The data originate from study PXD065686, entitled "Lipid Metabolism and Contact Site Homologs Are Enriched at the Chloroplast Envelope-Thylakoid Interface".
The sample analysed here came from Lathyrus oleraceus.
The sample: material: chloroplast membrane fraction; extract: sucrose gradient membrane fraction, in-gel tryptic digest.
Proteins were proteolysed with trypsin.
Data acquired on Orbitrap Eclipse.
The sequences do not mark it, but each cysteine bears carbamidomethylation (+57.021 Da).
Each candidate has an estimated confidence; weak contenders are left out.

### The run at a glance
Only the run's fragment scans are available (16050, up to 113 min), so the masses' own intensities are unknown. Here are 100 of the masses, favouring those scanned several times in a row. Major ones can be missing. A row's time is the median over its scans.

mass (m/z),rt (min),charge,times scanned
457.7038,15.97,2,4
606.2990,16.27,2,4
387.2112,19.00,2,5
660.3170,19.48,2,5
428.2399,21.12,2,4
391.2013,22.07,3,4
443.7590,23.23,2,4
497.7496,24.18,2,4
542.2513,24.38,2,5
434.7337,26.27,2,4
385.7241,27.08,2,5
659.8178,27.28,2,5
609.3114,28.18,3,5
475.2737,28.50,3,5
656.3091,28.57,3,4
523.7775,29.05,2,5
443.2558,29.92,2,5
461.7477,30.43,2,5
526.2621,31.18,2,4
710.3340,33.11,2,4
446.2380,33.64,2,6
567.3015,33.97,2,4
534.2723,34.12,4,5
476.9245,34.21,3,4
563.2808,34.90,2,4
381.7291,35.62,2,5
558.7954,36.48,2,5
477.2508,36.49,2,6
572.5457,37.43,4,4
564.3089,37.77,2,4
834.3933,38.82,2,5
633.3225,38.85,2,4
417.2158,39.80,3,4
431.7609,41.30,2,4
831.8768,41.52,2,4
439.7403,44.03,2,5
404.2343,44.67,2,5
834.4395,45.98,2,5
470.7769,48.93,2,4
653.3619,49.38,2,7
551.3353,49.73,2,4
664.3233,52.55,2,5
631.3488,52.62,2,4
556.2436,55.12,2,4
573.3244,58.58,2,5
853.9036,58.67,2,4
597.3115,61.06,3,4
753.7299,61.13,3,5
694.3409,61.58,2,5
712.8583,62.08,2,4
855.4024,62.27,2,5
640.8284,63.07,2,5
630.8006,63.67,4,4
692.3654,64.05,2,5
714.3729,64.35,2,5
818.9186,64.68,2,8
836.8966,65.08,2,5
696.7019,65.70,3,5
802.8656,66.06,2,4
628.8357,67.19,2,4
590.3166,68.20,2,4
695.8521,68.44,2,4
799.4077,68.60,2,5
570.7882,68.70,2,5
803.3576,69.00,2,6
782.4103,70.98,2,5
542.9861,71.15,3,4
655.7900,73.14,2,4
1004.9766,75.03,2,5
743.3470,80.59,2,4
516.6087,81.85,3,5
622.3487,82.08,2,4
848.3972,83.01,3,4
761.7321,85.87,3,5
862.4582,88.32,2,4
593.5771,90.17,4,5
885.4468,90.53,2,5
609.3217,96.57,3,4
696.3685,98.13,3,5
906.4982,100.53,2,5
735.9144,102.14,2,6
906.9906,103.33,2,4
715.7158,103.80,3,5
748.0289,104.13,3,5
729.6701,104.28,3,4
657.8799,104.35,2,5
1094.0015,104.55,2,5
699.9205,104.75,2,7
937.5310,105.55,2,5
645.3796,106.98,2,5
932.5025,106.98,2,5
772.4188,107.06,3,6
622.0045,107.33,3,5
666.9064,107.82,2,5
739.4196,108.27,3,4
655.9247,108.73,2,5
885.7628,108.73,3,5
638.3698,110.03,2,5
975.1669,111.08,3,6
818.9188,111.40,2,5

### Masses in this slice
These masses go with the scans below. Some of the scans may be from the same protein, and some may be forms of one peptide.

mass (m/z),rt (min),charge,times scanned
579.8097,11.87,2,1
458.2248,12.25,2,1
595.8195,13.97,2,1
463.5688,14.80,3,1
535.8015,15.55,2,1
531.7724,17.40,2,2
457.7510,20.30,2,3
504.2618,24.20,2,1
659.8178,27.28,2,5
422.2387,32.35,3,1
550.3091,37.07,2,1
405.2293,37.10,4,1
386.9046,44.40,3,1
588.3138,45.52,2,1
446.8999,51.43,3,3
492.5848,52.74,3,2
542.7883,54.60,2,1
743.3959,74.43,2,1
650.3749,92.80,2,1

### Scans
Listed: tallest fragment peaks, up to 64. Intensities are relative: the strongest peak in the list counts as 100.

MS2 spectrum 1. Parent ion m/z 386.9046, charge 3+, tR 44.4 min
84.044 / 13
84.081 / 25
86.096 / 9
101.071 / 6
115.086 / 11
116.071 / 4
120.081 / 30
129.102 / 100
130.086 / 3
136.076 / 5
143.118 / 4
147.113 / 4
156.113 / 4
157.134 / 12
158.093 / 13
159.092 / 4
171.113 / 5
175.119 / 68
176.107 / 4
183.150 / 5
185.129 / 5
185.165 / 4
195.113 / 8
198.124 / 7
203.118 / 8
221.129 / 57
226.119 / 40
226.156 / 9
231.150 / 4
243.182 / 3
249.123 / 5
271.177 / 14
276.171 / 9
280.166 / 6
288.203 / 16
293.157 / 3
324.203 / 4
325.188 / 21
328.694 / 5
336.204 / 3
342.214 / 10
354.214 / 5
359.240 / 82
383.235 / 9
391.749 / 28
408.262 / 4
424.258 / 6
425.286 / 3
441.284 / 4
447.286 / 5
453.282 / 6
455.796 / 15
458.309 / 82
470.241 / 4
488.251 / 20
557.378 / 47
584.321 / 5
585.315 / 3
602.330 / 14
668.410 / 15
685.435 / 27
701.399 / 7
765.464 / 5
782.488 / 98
Marked peaks:
mz,ion
84.044,immonium Q-NH3
84.081,immonium K-NH3
86.096,immonium L/I
101.071,immonium Q
120.081,immonium F
143.118,int VA-CO
157.134,int AL-CO
158.093,y1-NH3
171.113,int VA
175.119,y1
185.129,int AL
198.124,int PQ-CO
221.129,a2
226.119,int PQ
226.156,int KP
249.123,b2
271.177,y2-NH3
276.171,int FK
288.203,y2
293.157,b5-NH3^2
325.188,int PQV
342.214,y3-NH3
354.214,int KPQ
359.240,y3
383.235,y7-NH3^2
391.749,y7^2
424.258,int PQVV
441.284,y4-NH3
447.286,y8-NH3^2
453.282,int KPQV
455.796,y8^2
458.309,y4
557.378,y5
584.321,b5-H2O
602.330,b5
668.410,y6-NH3
685.435,y6
701.399,b6
765.464,y7-NH3
782.488,y7
Proposed sequence: TFKPQVVALR (confident, 99%)
Source protein: 1-deoxy-D-xylulose-5-phosphate reductoisomerase (KIW84_046107, A0A9D4XM75)

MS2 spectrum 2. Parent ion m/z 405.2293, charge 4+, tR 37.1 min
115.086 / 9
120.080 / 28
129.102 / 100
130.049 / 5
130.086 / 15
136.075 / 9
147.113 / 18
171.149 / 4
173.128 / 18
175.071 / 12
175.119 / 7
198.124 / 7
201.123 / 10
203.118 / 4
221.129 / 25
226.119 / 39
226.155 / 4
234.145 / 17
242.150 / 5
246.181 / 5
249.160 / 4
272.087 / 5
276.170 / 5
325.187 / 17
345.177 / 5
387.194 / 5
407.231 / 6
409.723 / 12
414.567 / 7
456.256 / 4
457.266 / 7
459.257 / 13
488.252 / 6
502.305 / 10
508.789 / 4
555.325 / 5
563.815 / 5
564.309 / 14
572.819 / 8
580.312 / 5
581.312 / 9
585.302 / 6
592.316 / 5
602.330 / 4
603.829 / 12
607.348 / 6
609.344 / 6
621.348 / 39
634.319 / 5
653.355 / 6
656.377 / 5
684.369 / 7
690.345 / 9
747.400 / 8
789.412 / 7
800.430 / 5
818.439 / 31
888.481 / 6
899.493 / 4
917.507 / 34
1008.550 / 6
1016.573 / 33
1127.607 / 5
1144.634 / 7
Against scan 1, the neutral mass is about 459.20 Da heavier. The peaks in common include scan 1's b5. Moved by the same mass: scan 1's y1 to 634.319 (y5 here), y2 to 747.400 (y6 here), y3 to 818.439 (y7 here), y4 to 917.507 (y8 here), y5 to 1016.573 (y9 here).
Marked peaks:
mz,ion
120.080,immonium F
129.102,y1-H2O
130.086,y1-NH3
147.113,y1
198.124,int PQ-CO
221.129,a2
226.119,int PQ
226.155,int KP
234.145,y2
276.170,int FK
325.187,int PQV
345.177,y3-H2O
409.723,y7^2
414.567,y11^3
456.256,b4-H2O
457.266,y12^3
459.257,y8^2
508.789,y9^2
563.815,y10-H2O^2
564.309,y10-NH3^2
572.819,y10^2
585.302,b5-NH3
602.330,b5
621.348,y11^2
634.319,y5
684.369,b6-NH3
747.400,y6
800.430,y7-H2O
818.439,y7
899.493,y8-H2O
917.507,y8
1016.573,y9
1127.607,y10-NH3
1144.634,y10
Proposed sequence: TFKPQVVALRDESK (confident, 99%)
Source protein: 1-deoxy-D-xylulose-5-phosphate reductoisomerase (KIW84_046107, A0A9D4XM75)

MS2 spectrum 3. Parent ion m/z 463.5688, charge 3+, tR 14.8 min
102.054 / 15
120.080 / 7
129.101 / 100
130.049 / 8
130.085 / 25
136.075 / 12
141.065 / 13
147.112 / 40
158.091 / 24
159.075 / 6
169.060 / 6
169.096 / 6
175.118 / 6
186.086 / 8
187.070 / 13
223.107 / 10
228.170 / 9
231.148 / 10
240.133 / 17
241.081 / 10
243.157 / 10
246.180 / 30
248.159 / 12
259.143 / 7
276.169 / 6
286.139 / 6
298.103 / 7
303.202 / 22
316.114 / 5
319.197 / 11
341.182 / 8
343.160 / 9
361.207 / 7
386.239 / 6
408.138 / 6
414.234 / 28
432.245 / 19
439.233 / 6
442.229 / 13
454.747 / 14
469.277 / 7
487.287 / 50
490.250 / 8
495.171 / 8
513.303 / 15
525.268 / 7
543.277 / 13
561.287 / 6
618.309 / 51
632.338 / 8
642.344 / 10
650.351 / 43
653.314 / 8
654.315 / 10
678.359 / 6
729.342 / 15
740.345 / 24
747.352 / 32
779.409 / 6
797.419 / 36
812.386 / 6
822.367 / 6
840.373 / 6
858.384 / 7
Marked peaks:
mz,ion
102.054,immonium E
129.101,y1-H2O
130.085,y1-NH3
147.112,y1
228.170,b2
246.180,y2
286.139,int GEV
298.103,int EEG-H2O
303.202,y3
316.114,int EEG
386.239,a4
414.234,b4
432.245,y4
513.303,b5
543.277,y5-H2O
561.287,y5
618.309,y6
642.344,b6
729.342,y7-H2O
747.352,y7
858.384,y8-H2O
Proposed sequence: VKGEVEEGEEGVK (confident, 99%)
Source protein: Adenine nucleotide transporter bt1 (KIW84_051024, A0A9D4WKY1)
Probable co-eluting peptide: NASYEDVK (2+, m/z 463.22): b2 186.086, y3 361.207, y4 490.250, y5 653.314, y6 740.345

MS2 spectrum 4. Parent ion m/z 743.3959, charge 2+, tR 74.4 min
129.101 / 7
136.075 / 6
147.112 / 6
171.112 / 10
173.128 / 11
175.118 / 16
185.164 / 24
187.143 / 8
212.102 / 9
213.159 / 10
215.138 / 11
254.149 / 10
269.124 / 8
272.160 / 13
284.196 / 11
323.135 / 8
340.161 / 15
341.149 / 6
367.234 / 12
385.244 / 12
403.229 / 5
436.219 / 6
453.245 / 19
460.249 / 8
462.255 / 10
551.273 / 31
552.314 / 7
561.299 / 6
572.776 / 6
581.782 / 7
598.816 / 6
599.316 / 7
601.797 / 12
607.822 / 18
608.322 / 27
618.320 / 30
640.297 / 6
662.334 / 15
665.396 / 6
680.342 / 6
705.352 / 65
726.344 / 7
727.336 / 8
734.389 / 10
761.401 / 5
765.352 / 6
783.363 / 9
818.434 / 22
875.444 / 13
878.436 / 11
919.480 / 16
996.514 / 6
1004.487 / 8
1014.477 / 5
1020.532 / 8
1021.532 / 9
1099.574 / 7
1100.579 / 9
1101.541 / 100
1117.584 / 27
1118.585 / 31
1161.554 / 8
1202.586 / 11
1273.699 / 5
Marked peaks:
mz,ion
129.101,y1-H2O
147.112,y1
171.112,b2
254.149,int GLT-H2O
272.160,int GLT
284.196,b3
367.234,b4-H2O
385.244,b4
462.255,y4
551.273,y10^2
601.797,y11^2
662.334,y6
734.389,precursor-H2O^2
761.401,y7
875.444,y8
1004.487,y9
1101.541,y10
1202.586,y11
Proposed sequence: IGLTPENVAESIDK (confident, 99%)
Source protein: D-glycerate 3-kinase, chloroplastic (KIW84_058247, A0A9D4X5U6)

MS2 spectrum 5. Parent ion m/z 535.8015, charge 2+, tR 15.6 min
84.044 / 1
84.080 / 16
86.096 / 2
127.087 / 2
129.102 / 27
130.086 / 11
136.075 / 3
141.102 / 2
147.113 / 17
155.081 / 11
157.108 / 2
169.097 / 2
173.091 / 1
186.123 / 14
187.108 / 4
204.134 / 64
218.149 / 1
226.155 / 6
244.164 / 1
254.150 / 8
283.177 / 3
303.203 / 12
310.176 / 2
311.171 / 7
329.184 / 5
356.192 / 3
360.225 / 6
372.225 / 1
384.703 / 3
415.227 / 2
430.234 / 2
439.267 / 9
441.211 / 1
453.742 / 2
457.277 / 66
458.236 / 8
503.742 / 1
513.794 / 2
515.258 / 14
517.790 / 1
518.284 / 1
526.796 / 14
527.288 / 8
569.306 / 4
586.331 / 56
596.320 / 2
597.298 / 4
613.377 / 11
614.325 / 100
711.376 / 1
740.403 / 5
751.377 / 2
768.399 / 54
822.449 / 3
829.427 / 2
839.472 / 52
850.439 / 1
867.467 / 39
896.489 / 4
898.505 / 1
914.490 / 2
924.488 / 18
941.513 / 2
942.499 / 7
Marked peaks:
mz,ion
84.044,immonium E-H2O
84.080,immonium K-NH3
127.087,int PG-CO
129.102,y1-H2O
130.086,y1-NH3
147.113,y1
155.081,int PG
173.091,int AT
186.123,y2-H2O
187.108,y2-NH3
204.134,y2
254.150,int GVP
303.203,y3
311.171,int GVPG
356.192,b7^2
360.225,y4
384.703,b8^2
441.211,b4-NH3
453.742,b10-H2O^2
457.277,y5
458.236,b4
515.258,b5
526.796,precursor-H2O^2
527.288,precursor-NH3^2
586.331,a6
596.320,b6-H2O
597.298,b6-NH3
614.325,b6
711.376,b7
740.403,a8
751.377,b8-NH3
768.399,b8
839.472,a9
850.439,b9-NH3
867.467,b9
896.489,y10-H2O
914.490,y10
924.488,b10
Proposed sequence: RATEGVPGVGK (confident, 99%)
Source protein: EF-hand domain-containing protein (KIW84_046221, A0A9D4XQE1)

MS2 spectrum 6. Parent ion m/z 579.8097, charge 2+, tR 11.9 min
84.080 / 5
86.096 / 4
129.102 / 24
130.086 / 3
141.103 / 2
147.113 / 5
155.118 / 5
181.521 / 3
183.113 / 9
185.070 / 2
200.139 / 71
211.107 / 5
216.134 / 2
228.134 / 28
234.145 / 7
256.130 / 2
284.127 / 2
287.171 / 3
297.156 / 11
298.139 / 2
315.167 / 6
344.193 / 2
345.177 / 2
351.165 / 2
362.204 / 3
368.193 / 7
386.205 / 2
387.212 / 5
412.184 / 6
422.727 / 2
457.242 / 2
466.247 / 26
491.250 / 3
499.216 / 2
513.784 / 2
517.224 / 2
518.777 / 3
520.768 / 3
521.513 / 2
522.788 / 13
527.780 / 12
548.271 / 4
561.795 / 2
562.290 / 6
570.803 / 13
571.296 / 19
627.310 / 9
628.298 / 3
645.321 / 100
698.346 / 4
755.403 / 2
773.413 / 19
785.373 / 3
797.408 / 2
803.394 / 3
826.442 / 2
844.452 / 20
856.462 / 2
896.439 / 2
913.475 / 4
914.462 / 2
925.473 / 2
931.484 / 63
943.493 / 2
Marked peaks:
mz,ion
84.080,immonium K-NH3
86.096,immonium L/I
129.102,y1-H2O
130.086,y1-NH3
147.113,y1
200.139,a2
211.107,b2-NH3
216.134,y2-H2O
228.134,b2
234.145,y2
287.171,a3
297.156,b3-H2O
298.139,b3-NH3
315.167,b3
344.193,y3-H2O
345.177,y3-NH3
362.204,y3
368.193,b4-H2O
386.205,b4
387.212,y7^2
412.184,int PGEQ
422.727,y8^2
457.242,y9-H2O^2
466.247,y9^2
491.250,y4
499.216,int PGEQS
513.784,y10-H2O^2
522.788,y10^2
548.271,y5
570.803,precursor-H2O^2
571.296,precursor-NH3^2
627.310,y6-H2O
628.298,y6-NH3
645.321,y6
755.403,y7-H2O
773.413,y7
797.408,b8
826.442,y8-H2O
844.452,y8
913.475,y9-H2O
914.462,y9-NH3
925.473,b9
931.484,y9
Proposed sequence: NLSAKPGEQSK (confident, 99%)
Source protein: Adenine nucleotide transporter bt1 (KIW84_051024, A0A9D4WKY1)

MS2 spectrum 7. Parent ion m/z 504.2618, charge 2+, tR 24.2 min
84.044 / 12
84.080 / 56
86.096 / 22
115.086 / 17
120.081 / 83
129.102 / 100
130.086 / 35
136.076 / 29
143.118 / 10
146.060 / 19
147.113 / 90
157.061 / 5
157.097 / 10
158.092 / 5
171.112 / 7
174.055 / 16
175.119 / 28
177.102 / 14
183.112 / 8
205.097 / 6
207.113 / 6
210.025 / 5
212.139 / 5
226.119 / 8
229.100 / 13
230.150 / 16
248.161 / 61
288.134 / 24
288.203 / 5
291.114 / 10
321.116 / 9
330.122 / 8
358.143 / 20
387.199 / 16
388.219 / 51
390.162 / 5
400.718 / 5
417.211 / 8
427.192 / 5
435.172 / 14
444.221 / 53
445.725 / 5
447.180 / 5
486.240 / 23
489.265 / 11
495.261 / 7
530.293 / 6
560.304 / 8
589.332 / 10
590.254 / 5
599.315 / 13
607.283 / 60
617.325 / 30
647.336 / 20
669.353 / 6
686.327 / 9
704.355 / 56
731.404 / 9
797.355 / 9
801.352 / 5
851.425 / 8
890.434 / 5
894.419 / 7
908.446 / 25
Marked peaks:
mz,ion
84.080,immonium K-NH3
120.081,immonium F
129.102,a2
130.086,y1-NH3
147.113,y1
157.097,b2
177.102,int GF-CO
205.097,int GF
388.219,y4
417.211,y9-H2O^2
445.725,y10-H2O^2
489.265,y5
495.261,precursor-H2O^2
560.304,y6
647.336,y7
704.355,y8
851.425,y9
890.434,y10-H2O
908.446,y10
Proposed sequence: VGFGSATPGSK (confident, 99%)
Source protein: Fasciclin-like arabinogalactan protein 10 (KIW84_033783, A0A9D4XWT6)

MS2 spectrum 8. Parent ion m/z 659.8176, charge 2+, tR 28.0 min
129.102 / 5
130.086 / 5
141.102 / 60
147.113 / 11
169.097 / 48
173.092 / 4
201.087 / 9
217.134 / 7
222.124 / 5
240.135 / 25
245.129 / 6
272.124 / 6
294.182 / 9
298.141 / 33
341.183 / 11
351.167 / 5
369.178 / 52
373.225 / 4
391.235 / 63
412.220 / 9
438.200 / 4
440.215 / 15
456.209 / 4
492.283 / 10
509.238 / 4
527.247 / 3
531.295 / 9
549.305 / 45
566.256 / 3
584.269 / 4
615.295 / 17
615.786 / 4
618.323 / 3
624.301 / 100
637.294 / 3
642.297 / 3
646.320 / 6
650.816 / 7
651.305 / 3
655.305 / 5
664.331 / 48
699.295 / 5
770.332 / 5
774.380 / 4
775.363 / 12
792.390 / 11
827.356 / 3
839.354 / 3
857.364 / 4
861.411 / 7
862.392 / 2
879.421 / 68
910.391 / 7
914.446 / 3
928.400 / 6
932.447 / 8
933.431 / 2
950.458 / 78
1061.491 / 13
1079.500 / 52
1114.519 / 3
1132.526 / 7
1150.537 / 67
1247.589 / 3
Marked peaks: nothing assigned
Proposed sequence: no peptide assigned

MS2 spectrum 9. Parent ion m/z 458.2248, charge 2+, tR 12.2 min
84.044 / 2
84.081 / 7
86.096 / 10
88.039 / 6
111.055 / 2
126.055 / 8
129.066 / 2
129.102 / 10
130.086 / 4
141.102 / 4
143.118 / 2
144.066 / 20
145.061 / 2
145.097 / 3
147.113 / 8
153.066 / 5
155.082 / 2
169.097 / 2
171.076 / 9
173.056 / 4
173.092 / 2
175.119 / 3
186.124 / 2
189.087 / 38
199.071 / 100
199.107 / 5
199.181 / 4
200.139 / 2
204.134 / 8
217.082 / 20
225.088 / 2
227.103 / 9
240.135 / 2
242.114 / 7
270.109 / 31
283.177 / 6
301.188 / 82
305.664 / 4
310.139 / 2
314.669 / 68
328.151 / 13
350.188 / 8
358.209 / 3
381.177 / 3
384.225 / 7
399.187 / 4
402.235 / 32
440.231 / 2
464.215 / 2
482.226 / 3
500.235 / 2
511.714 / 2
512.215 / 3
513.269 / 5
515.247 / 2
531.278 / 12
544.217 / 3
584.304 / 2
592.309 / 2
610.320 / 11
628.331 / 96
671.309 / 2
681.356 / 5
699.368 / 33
Marked peaks:
mz,ion
84.044,immonium E-H2O
84.081,immonium K-NH3
88.039,a1
129.102,y1-H2O
130.086,y1-NH3
141.102,int AP-CO
145.097,int TA-CO
147.113,y1
155.082,int PG
169.097,int AP
173.092,int TA
186.124,y2-H2O
189.087,a2
199.071,b2-H2O
199.107,int TP
204.134,y2
217.082,b2
227.103,int PE
270.109,b3-H2O
283.177,y3-H2O
301.188,y3
305.664,y6-H2O^2
310.139,int PET-H2O
314.669,y6^2
328.151,int PET
350.188,y7^2
384.225,y4-H2O
399.187,int TAPE
402.235,y4
482.226,int PETPG
513.269,y5-H2O
531.278,y5
610.320,y6-H2O
628.331,y6
681.356,y7-H2O
699.368,y7
Proposed sequence: DTAPETPGK (confident, 99%)
Source protein: H(+)-exporting diphosphatase (KIW84_041225, A0A9D4X9E0)

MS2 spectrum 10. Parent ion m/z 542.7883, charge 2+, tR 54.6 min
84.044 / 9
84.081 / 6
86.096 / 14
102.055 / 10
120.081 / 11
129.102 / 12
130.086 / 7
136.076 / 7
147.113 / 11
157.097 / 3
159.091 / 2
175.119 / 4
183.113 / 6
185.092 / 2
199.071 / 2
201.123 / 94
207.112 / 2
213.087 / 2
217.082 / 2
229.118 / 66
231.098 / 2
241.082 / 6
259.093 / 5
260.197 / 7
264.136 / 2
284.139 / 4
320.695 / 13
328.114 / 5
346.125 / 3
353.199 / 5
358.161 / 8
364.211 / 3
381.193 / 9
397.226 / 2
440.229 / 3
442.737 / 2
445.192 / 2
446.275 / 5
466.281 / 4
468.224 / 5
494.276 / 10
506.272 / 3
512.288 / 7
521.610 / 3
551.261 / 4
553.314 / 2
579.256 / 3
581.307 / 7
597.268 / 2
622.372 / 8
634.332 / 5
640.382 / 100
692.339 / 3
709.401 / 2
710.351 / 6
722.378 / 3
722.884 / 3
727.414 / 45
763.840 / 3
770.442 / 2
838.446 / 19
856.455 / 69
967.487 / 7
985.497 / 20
Marked peaks:
mz,ion
84.044,immonium E-H2O
84.081,immonium K-NH3
86.096,immonium L/I
102.055,immonium E
129.102,y1-H2O
130.086,y1-NH3
147.113,y1
157.097,int SP-CO
159.091,immonium W
185.092,int SP
199.071,int ES-H2O
201.123,a2
217.082,int ES
229.118,b2
231.098,int EE-CO
241.082,int EE-H2O
259.093,int EE
260.197,y2
284.139,int PW
320.695,y5^2
328.114,int EES-H2O
346.125,int EES
358.161,b3
364.211,y6^2
381.193,int PPW
397.226,int PWI
445.192,b4
446.275,y3
468.224,int SPPW
494.276,int PPWI
640.382,y5
709.401,y6-H2O
727.414,y6
838.446,y7-H2O
856.455,y7
967.487,y8-H2O
985.497,y8
Proposed sequence: VEESPPWIK (confident, 99%)
Source protein: Tyrosine/serine/threonine protein phosphatase (KIW84_041507, A0A9D4XCS0)

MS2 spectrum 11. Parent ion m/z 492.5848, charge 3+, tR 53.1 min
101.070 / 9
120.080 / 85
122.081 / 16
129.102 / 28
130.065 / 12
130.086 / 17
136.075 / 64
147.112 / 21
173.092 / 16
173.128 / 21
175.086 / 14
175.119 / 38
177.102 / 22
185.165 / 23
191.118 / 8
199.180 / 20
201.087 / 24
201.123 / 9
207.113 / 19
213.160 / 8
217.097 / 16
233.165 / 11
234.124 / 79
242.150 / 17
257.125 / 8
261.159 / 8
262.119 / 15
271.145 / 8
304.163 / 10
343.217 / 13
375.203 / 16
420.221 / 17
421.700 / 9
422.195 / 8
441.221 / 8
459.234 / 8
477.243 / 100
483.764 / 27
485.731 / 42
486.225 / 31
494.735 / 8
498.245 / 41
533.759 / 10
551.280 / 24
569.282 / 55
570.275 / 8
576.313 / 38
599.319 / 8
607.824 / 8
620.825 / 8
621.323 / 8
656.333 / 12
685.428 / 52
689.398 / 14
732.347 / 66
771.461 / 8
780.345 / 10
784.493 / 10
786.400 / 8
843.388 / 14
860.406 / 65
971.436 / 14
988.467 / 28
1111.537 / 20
Marked peaks:
mz,ion
101.070,immonium Q
120.080,immonium F
136.075,immonium Y
175.119,y1
233.165,int FL-CO
234.124,a2
242.150,int LQ
257.125,int QQ
261.159,int FL
262.119,b2
304.163,y2
375.203,b3
421.700,y7-H2O^2
422.195,y7-NH3^2
441.221,y3
485.731,y8-H2O^2
486.225,y8-NH3^2
494.735,y8^2
498.245,y4
551.280,y9^2
569.282,y5
599.319,b5-NH3
607.824,y10^2
732.347,y6
843.388,y7-NH3
860.406,y7
971.436,y8-NH3
988.467,y8
Proposed sequence: NFLLQQYAGHER (confident, 99%)
Source protein: Tyrosine/serine/threonine protein phosphatase (KIW84_041507, A0A9D4XCS0)

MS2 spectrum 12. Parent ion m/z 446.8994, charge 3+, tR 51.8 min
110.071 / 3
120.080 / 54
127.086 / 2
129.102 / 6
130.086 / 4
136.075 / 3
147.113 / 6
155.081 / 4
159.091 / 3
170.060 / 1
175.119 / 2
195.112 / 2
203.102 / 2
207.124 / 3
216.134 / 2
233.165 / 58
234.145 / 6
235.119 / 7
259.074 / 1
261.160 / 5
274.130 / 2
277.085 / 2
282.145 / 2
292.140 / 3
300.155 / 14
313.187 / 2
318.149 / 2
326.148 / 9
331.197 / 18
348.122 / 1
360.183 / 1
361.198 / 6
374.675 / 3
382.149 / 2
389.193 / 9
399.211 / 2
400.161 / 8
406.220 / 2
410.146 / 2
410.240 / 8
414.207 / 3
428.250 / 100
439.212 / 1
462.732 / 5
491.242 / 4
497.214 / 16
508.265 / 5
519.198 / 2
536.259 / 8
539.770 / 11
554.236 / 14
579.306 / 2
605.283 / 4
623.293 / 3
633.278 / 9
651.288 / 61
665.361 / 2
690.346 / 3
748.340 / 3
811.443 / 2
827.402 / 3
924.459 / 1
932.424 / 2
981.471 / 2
Marked peaks:
mz,ion
110.071,immonium H
120.080,immonium F
127.086,int PG-CO
129.102,y1-H2O
130.086,y1-NH3
147.113,y1
155.081,int PG
195.112,int PP
207.124,int PH-CO
216.134,y2-H2O
233.165,a2
234.145,y2
235.119,int PH
261.160,b2
282.145,int PPS
292.140,int GPH
313.187,y3-H2O
331.197,y3
360.183,y10^3
389.193,int PGPH
400.161,int HFD
410.240,y4-H2O
414.207,y7^2
428.250,y4
439.212,int GPHF
462.732,y8^2
491.242,y9^2
497.214,int PHFD
536.259,int PGPHF
539.770,y10^2
651.288,int PGPHFD
690.346,y6
827.402,y7
924.459,y8
981.471,y9
Proposed sequence: FIPGPHFDPPSK (confident, 99%)
Source protein: EF-hand domain-containing protein (KIW84_046221, A0A9D4XQE1)

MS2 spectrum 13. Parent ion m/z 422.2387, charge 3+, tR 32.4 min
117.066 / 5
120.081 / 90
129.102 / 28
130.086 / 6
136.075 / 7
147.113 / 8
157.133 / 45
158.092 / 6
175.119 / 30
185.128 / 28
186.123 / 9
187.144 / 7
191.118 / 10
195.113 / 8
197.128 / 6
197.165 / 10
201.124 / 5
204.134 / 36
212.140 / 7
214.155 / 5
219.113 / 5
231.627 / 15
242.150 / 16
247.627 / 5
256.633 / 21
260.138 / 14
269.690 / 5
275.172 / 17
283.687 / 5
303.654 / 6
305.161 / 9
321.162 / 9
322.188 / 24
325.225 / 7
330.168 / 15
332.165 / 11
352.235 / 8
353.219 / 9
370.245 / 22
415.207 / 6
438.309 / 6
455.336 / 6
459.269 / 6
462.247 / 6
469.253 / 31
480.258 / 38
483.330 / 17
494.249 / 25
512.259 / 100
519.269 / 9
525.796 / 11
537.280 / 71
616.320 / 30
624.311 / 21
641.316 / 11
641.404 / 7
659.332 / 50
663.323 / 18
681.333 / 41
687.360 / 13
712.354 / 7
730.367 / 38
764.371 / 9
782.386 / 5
Marked peaks:
mz,ion
120.081,immonium F
158.092,y1-NH3
175.119,y1
214.155,int IQ-CO
231.627,y4-H2O^2
242.150,int IQ
260.138,y5-H2O^2
283.687,b5-H2O^2
303.654,y6-H2O^2
305.161,y2-NH3
322.188,y2
332.165,y7-H2O^2
352.235,b3-H2O
353.219,b3-NH3
370.245,b3
455.336,a4
462.247,y4-H2O
480.258,y4
483.330,b4
519.269,y5-H2O
537.280,y5
624.311,y6
641.404,b6
663.323,y7-H2O
681.333,y7
764.371,y8-H2O
782.386,y8
Proposed sequence: KIQLTGSGGTFR (confident, 99%)
Source protein: 1-deoxy-D-xylulose-5-phosphate reductoisomerase (KIW84_046107, A0A9D4XM75)

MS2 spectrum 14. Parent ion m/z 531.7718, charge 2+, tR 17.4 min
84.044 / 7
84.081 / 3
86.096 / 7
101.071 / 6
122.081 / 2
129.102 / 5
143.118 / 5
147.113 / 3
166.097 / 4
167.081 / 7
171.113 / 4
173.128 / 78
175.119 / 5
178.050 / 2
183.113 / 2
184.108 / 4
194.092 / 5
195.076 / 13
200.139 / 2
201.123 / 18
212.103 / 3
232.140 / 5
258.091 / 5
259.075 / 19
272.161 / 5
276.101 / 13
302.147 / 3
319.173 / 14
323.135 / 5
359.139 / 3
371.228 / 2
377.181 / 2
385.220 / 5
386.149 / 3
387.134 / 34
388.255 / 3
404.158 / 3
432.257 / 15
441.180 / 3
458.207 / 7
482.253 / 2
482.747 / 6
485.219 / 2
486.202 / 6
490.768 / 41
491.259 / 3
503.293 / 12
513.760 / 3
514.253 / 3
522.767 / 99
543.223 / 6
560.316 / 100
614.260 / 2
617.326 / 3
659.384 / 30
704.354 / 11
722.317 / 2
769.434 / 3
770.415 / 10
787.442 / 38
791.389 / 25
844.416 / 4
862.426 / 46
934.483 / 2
Marked peaks:
mz,ion
84.044,immonium Q-NH3
86.096,immonium L/I
101.071,a1
173.128,int LS-CO
175.119,y1
183.113,int LS-H2O
201.123,int LS
212.103,b2-CH4SO
232.140,y2
258.091,b2-H2O
259.075,b2-NH3
272.161,int ALS
276.101,b2
302.147,y3-NH3
319.173,y3
385.220,y8-H2O^2
386.149,b3-H2O
387.134,b3-NH3
404.158,b3
432.257,y4
485.219,b4-H2O
486.202,b4-NH3
503.293,y5
522.767,precursor-H2O^2
543.223,b5-NH3
560.316,y6
614.260,b6-NH3
659.384,y7
769.434,y8-H2O
770.415,y8-NH3
787.442,y8
934.483,y9
Proposed sequence: QM[Oxidation]QVGALSGR (confident, 99%)
Source protein: Adenine nucleotide transporter bt1 (KIW84_051024, A0A9D4WKY1)

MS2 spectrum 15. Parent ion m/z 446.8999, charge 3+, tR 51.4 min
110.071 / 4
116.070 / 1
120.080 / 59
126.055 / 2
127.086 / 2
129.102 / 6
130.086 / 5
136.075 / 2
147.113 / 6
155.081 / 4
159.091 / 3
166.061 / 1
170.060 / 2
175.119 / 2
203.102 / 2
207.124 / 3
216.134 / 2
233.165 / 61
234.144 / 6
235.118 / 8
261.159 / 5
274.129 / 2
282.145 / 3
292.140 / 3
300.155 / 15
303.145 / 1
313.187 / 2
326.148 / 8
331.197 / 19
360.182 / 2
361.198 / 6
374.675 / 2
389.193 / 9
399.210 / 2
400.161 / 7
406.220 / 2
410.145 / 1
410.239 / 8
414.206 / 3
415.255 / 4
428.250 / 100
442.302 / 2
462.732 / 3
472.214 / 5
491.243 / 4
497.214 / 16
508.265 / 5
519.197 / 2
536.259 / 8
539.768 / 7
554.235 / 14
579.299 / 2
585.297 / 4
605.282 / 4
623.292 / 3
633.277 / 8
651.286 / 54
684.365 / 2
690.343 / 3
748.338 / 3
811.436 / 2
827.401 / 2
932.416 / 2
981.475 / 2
Same precursor as scan 12 and at about the same time. The peaks in common include that scan's y6, y7, y7^2, y8^2, y9, y9^2, y10^2 and y10^3.
Marked peaks:
mz,ion
110.071,immonium H
120.080,immonium F
127.086,int PG-CO
129.102,y1-H2O
130.086,y1-NH3
147.113,y1
155.081,int PG
207.124,int PH-CO
216.134,y2-H2O
233.165,a2
234.144,y2
235.118,int PH
261.159,b2
282.145,int PPS
292.140,int GPH
313.187,y3-H2O
331.197,y3
360.182,y10^3
389.193,int PGPH
400.161,int HFD
410.239,y4-H2O
414.206,y7^2
428.250,y4
462.732,y8^2
491.243,y9^2
497.214,int PHFD
536.259,int PGPHF
539.768,y10^2
651.286,int PGPHFD
690.343,y6
827.401,y7
981.475,y9
Proposed sequence: FIPGPHFDPPSK (confident, 99%)
Source protein: EF-hand domain-containing protein (KIW84_046221, A0A9D4XQE1)

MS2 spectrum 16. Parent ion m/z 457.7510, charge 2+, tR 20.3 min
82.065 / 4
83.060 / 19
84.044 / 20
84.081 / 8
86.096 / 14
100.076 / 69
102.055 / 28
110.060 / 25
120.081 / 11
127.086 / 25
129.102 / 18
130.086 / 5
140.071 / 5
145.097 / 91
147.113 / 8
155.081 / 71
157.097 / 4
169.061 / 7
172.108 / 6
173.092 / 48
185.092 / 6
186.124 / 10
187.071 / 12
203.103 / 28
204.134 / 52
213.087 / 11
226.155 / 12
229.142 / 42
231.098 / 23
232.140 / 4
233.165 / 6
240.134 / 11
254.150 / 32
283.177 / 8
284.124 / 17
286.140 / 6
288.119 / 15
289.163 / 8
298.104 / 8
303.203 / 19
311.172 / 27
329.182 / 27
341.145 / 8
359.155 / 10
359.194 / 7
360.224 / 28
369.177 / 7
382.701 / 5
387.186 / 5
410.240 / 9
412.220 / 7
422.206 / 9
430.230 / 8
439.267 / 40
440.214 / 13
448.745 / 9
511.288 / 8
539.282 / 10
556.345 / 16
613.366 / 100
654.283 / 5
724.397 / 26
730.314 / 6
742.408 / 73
Against scan 5, the neutral mass is about 156.10 Da lighter. Recurring here: scan 5's y1, y2, y3 and y4. Moved by the same mass: scan 5's b5 to 359.155 (b4 here).
Marked peaks:
mz,ion
84.044,immonium E-H2O
84.081,immonium K-NH3
102.055,immonium E
129.102,y1-H2O
130.086,y1-NH3
145.097,a2
147.113,y1
155.081,b2-H2O
157.097,int GV
169.061,int EG-H2O
173.092,b2
186.124,y2-H2O
187.071,int EG
203.103,int TE-CO
204.134,y2
213.087,int TE-H2O
229.142,y5^2
231.098,int TE
254.150,int GVP
284.124,b3-H2O
286.140,int EGV
288.119,int TEG
303.203,y3
311.172,int GVPG
341.145,b4-H2O
359.155,b4
360.224,y4
387.186,int TEGV
440.214,b5-H2O
448.745,precursor-H2O^2
556.345,y6
613.366,y7
724.397,y8-H2O
742.408,y8
Proposed sequence: ATEGVPGVGK (confident, 99%)
Source protein: EF-hand domain-containing protein (KIW84_046221, A0A9D4XQE1)

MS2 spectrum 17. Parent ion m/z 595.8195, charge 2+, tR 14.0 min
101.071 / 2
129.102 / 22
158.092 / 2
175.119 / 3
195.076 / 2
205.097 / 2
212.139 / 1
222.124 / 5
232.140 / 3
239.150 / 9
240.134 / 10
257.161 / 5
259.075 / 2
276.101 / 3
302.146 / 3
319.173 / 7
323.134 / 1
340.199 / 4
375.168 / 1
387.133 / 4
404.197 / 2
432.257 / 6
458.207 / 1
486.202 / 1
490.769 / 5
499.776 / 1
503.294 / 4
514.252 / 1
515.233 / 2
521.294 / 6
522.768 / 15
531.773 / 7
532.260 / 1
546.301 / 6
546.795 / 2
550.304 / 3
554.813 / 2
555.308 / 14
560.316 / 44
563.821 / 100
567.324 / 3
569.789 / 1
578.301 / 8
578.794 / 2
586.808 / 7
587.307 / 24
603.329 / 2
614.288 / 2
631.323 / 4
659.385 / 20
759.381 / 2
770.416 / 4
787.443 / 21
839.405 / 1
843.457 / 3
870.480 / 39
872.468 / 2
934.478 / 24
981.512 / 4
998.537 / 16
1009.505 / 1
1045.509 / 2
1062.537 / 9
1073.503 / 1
Against scan 14, this peptide measures about 128.10 Da heavier. Recurring here: that scan's y2, y3, y4, y5, y6, y7, y8 and y9. Moved by the same mass: scan 14's b2 to 404.197 (b3 here), b3 to 532.260 (b4 here).
Marked peaks:
mz,ion
101.071,immonium Q
158.092,y1-NH3
175.119,y1
232.140,y2
239.150,b2-H2O
240.134,b2-NH3
257.161,b2
276.101,int QM[Oxidation]
302.146,y3-NH3
319.173,y3
340.199,b3-CH4SO
375.168,int M[Oxidation]QV
404.197,b3
432.257,y4
499.776,y10-CH4SO^2
503.294,y5
515.233,b4-NH3
522.768,y10-H2O^2
531.773,y10^2
532.260,b4
560.316,y6
563.821,precursor-CH4SO^2
567.324,b5-CH4SO
587.307,precursor-NH3^2
603.329,a5
631.323,b5
659.385,y7
759.381,b7
770.416,y8-NH3
787.443,y8
870.480,y9-CH4SO
872.468,b8
934.478,y9
998.537,y10-CH4SO
1045.509,y10-NH3
1062.537,y10
Proposed sequence: KQM[Oxidation]QVGALSGR (confident, 99%)
Source protein: Adenine nucleotide transporter bt1 (KIW84_051024, A0A9D4WKY1)

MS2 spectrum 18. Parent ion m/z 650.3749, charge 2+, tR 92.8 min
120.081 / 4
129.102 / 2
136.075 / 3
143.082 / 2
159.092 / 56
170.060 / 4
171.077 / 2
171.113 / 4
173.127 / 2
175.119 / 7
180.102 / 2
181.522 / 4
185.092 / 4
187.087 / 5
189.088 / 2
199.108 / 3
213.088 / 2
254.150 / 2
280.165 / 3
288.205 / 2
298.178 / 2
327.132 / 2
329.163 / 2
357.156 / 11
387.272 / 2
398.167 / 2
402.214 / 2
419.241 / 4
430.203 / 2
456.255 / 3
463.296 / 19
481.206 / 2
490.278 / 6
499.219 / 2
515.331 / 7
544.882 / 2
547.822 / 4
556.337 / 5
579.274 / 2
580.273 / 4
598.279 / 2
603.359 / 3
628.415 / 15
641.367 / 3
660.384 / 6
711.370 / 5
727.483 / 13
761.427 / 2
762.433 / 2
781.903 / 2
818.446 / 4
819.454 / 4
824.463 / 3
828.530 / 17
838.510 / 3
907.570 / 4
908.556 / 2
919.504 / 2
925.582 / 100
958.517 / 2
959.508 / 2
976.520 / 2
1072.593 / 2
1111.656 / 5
Marked peaks:
mz,ion
159.092,immonium W
171.077,b2-H2O
171.113,int PT-CO
175.119,y1
189.088,b2
199.108,int PT
280.165,int PTV-H2O
288.205,y2
298.178,int PTV
357.156,b3-H2O
387.272,y3
463.296,y8^2
515.331,y4
547.822,y9-NH3^2
556.337,y9^2
628.415,y5
641.367,precursor-H2O^2
727.483,y6
828.530,y7
907.570,y8-H2O
908.556,y8-NH3
925.582,y8
1111.656,y9
Proposed sequence: STWPTVLQVLR (confident, 99%)
Source protein: Variant 2 (KIW84_020221, A0A9D4Y6L2)
Probable co-eluting peptide: DPNATVIM[Oxidation]LGTGTGIAPFR (3+, m/z 649.67): b2 213.088, b3 327.132, b4 398.167, y3 419.241, y4 490.278, b5 499.219, b6 598.279, y5 603.359, y6 660.384, b7 711.370, y7 761.427, y9 919.504, y10 976.520

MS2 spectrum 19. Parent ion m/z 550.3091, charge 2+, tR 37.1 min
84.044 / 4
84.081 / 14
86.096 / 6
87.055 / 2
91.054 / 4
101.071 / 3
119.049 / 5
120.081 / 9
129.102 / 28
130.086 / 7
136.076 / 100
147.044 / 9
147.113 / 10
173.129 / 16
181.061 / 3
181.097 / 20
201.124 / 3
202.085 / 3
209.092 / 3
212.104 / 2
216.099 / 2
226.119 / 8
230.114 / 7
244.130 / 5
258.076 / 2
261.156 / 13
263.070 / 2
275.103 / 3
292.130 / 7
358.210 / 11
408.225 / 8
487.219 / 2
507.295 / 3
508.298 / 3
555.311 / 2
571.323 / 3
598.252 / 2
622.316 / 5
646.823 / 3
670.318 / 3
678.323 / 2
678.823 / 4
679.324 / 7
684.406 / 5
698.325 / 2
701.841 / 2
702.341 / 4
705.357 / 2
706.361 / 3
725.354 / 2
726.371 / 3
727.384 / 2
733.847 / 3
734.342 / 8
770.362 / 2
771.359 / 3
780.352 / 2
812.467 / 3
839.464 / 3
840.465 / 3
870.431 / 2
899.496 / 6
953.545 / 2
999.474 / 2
Marked peaks:
mz,ion
84.044,immonium Q-NH3
84.081,immonium K-NH3
86.096,immonium L/I
87.055,immonium N
101.071,immonium Q
129.102,y1-H2O
130.086,y1-NH3
147.113,y1
173.129,a2
201.124,b2
244.130,y2-NH3
261.156,y2
358.210,y3
571.323,y5
684.406,y6
812.467,y7
839.464,b8
899.496,y8
Proposed sequence: SLSQLNVPNK (confident, 99%)
Source protein: Phospholipase A1 (KIW84_073650, A0A9D4VPA0)

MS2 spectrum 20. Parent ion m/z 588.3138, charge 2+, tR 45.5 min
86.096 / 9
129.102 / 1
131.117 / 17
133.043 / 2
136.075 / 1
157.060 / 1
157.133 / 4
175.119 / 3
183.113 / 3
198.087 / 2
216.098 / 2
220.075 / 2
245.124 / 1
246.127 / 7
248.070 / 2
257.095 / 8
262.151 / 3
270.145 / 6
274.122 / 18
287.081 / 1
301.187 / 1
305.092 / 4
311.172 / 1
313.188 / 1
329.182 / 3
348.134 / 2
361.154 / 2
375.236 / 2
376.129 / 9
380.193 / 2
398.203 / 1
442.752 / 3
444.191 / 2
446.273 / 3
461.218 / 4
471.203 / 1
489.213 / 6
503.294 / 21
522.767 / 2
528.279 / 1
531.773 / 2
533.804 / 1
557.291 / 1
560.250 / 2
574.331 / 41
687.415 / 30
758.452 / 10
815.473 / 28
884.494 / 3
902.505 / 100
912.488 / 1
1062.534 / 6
Marked peaks:
mz,ion
86.096,immonium L/I
133.043,immonium C(cam)
175.119,y1
198.087,int SGA-H2O
216.098,int SGA
220.075,int CS-CO
245.124,y2-NH3
246.127,a2
248.070,int CS
262.151,y2
274.122,b2
287.081,int CSG-H2O
305.092,int CSG
313.188,int GAIA
329.182,int SGAI
361.154,b3
375.236,y3
376.129,int CSGA
442.752,y10-H2O^2
446.273,y4
461.218,a5
471.203,b5-H2O
489.213,b5
503.294,y5
522.767,y11-H2O^2
531.773,y11^2
574.331,y6
687.415,y7
758.452,y8
815.473,y9
884.494,y10-H2O
902.505,y10
1062.534,y11
Proposed sequence: LCSGAIAGAISR (confident, 99%)
Source protein: Adenine nucleotide transporter bt1 (KIW84_051024, A0A9D4WKY1)

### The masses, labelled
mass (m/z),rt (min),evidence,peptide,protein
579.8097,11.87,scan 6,NLSAKPGEQSK,Adenine nucleotide transporter bt1 (A0A9D4WKY1)
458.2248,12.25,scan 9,DTAPETPGK,H(+)-exporting diphosphatase (A0A9D4X9E0)
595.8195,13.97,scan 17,KQM[Oxidation]QVGALSGR,Adenine nucleotide transporter bt1 (A0A9D4WKY1)
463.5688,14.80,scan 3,VKGEVEEGEEGVK,Adenine nucleotide transporter bt1 (A0A9D4WKY1)
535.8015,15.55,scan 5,RATEGVPGVGK,EF-hand domain-containing protein (A0A9D4XQE1)
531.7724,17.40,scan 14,QM[Oxidation]QVGALSGR,Adenine nucleotide transporter bt1 (A0A9D4WKY1)
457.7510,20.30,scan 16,ATEGVPGVGK,EF-hand domain-containing protein (A0A9D4XQE1)
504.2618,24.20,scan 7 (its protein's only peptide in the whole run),VGFGSATPGSK,Fasciclin-like arabinogalactan protein 10 (A0A9D4XWT6) (rests on one peptide)
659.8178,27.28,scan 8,not assigned,-
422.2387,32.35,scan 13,KIQLTGSGGTFR,1-deoxy-D-xylulose-5-phosphate reductoisomerase (A0A9D4XM75)
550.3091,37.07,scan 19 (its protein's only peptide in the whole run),SLSQLNVPNK,Phospholipase A1 (A0A9D4VPA0) (rests on one peptide)
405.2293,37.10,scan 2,TFKPQVVALRDESK,1-deoxy-D-xylulose-5-phosphate reductoisomerase (A0A9D4XM75)
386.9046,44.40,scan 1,TFKPQVVALR,1-deoxy-D-xylulose-5-phosphate reductoisomerase (A0A9D4XM75)
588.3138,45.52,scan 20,LCSGAIAGAISR,Adenine nucleotide transporter bt1 (A0A9D4WKY1)
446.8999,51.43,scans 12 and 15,FIPGPHFDPPSK,EF-hand domain-containing protein (A0A9D4XQE1)
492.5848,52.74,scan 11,NFLLQQYAGHER,Tyrosine/serine/threonine protein phosphatase (A0A9D4XCS0)
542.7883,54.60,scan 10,VEESPPWIK,Tyrosine/serine/threonine protein phosphatase (A0A9D4XCS0)
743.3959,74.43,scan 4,IGLTPENVAESIDK,"D-glycerate 3-kinase, chloroplastic (A0A9D4X5U6)"
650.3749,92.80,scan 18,STWPTVLQVLR,Variant 2 (A0A9D4Y6L2)

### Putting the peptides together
- Scans 1, 2 and 13: 3 peptides of 1-deoxy-D-xylulose-5-phosphate reductoisomerase (KIW84_046107, A0A9D4XM75). These scans cover residues 122-135 and 244-255 of its 467 residues.
- Scans 3, 6, 14, 17 and 20: 5 peptides of Adenine nucleotide transporter bt1 (KIW84_051024, A0A9D4WKY1). These scans cover residues 83-95, 117-128, 194-204 and 327-337 of its 395 residues.
- Scans 5, 12, 15 and 16: 3 peptides of EF-hand domain-containing protein (KIW84_046221, A0A9D4XQE1). These scans cover residues 57-68 and 126-136 of its 166 residues.
- Scans 10 and 11: 2 peptides of Tyrosine/serine/threonine protein phosphatase (KIW84_041507, A0A9D4XCS0). These scans cover residues 82-93 and 128-136 of its 251 residues.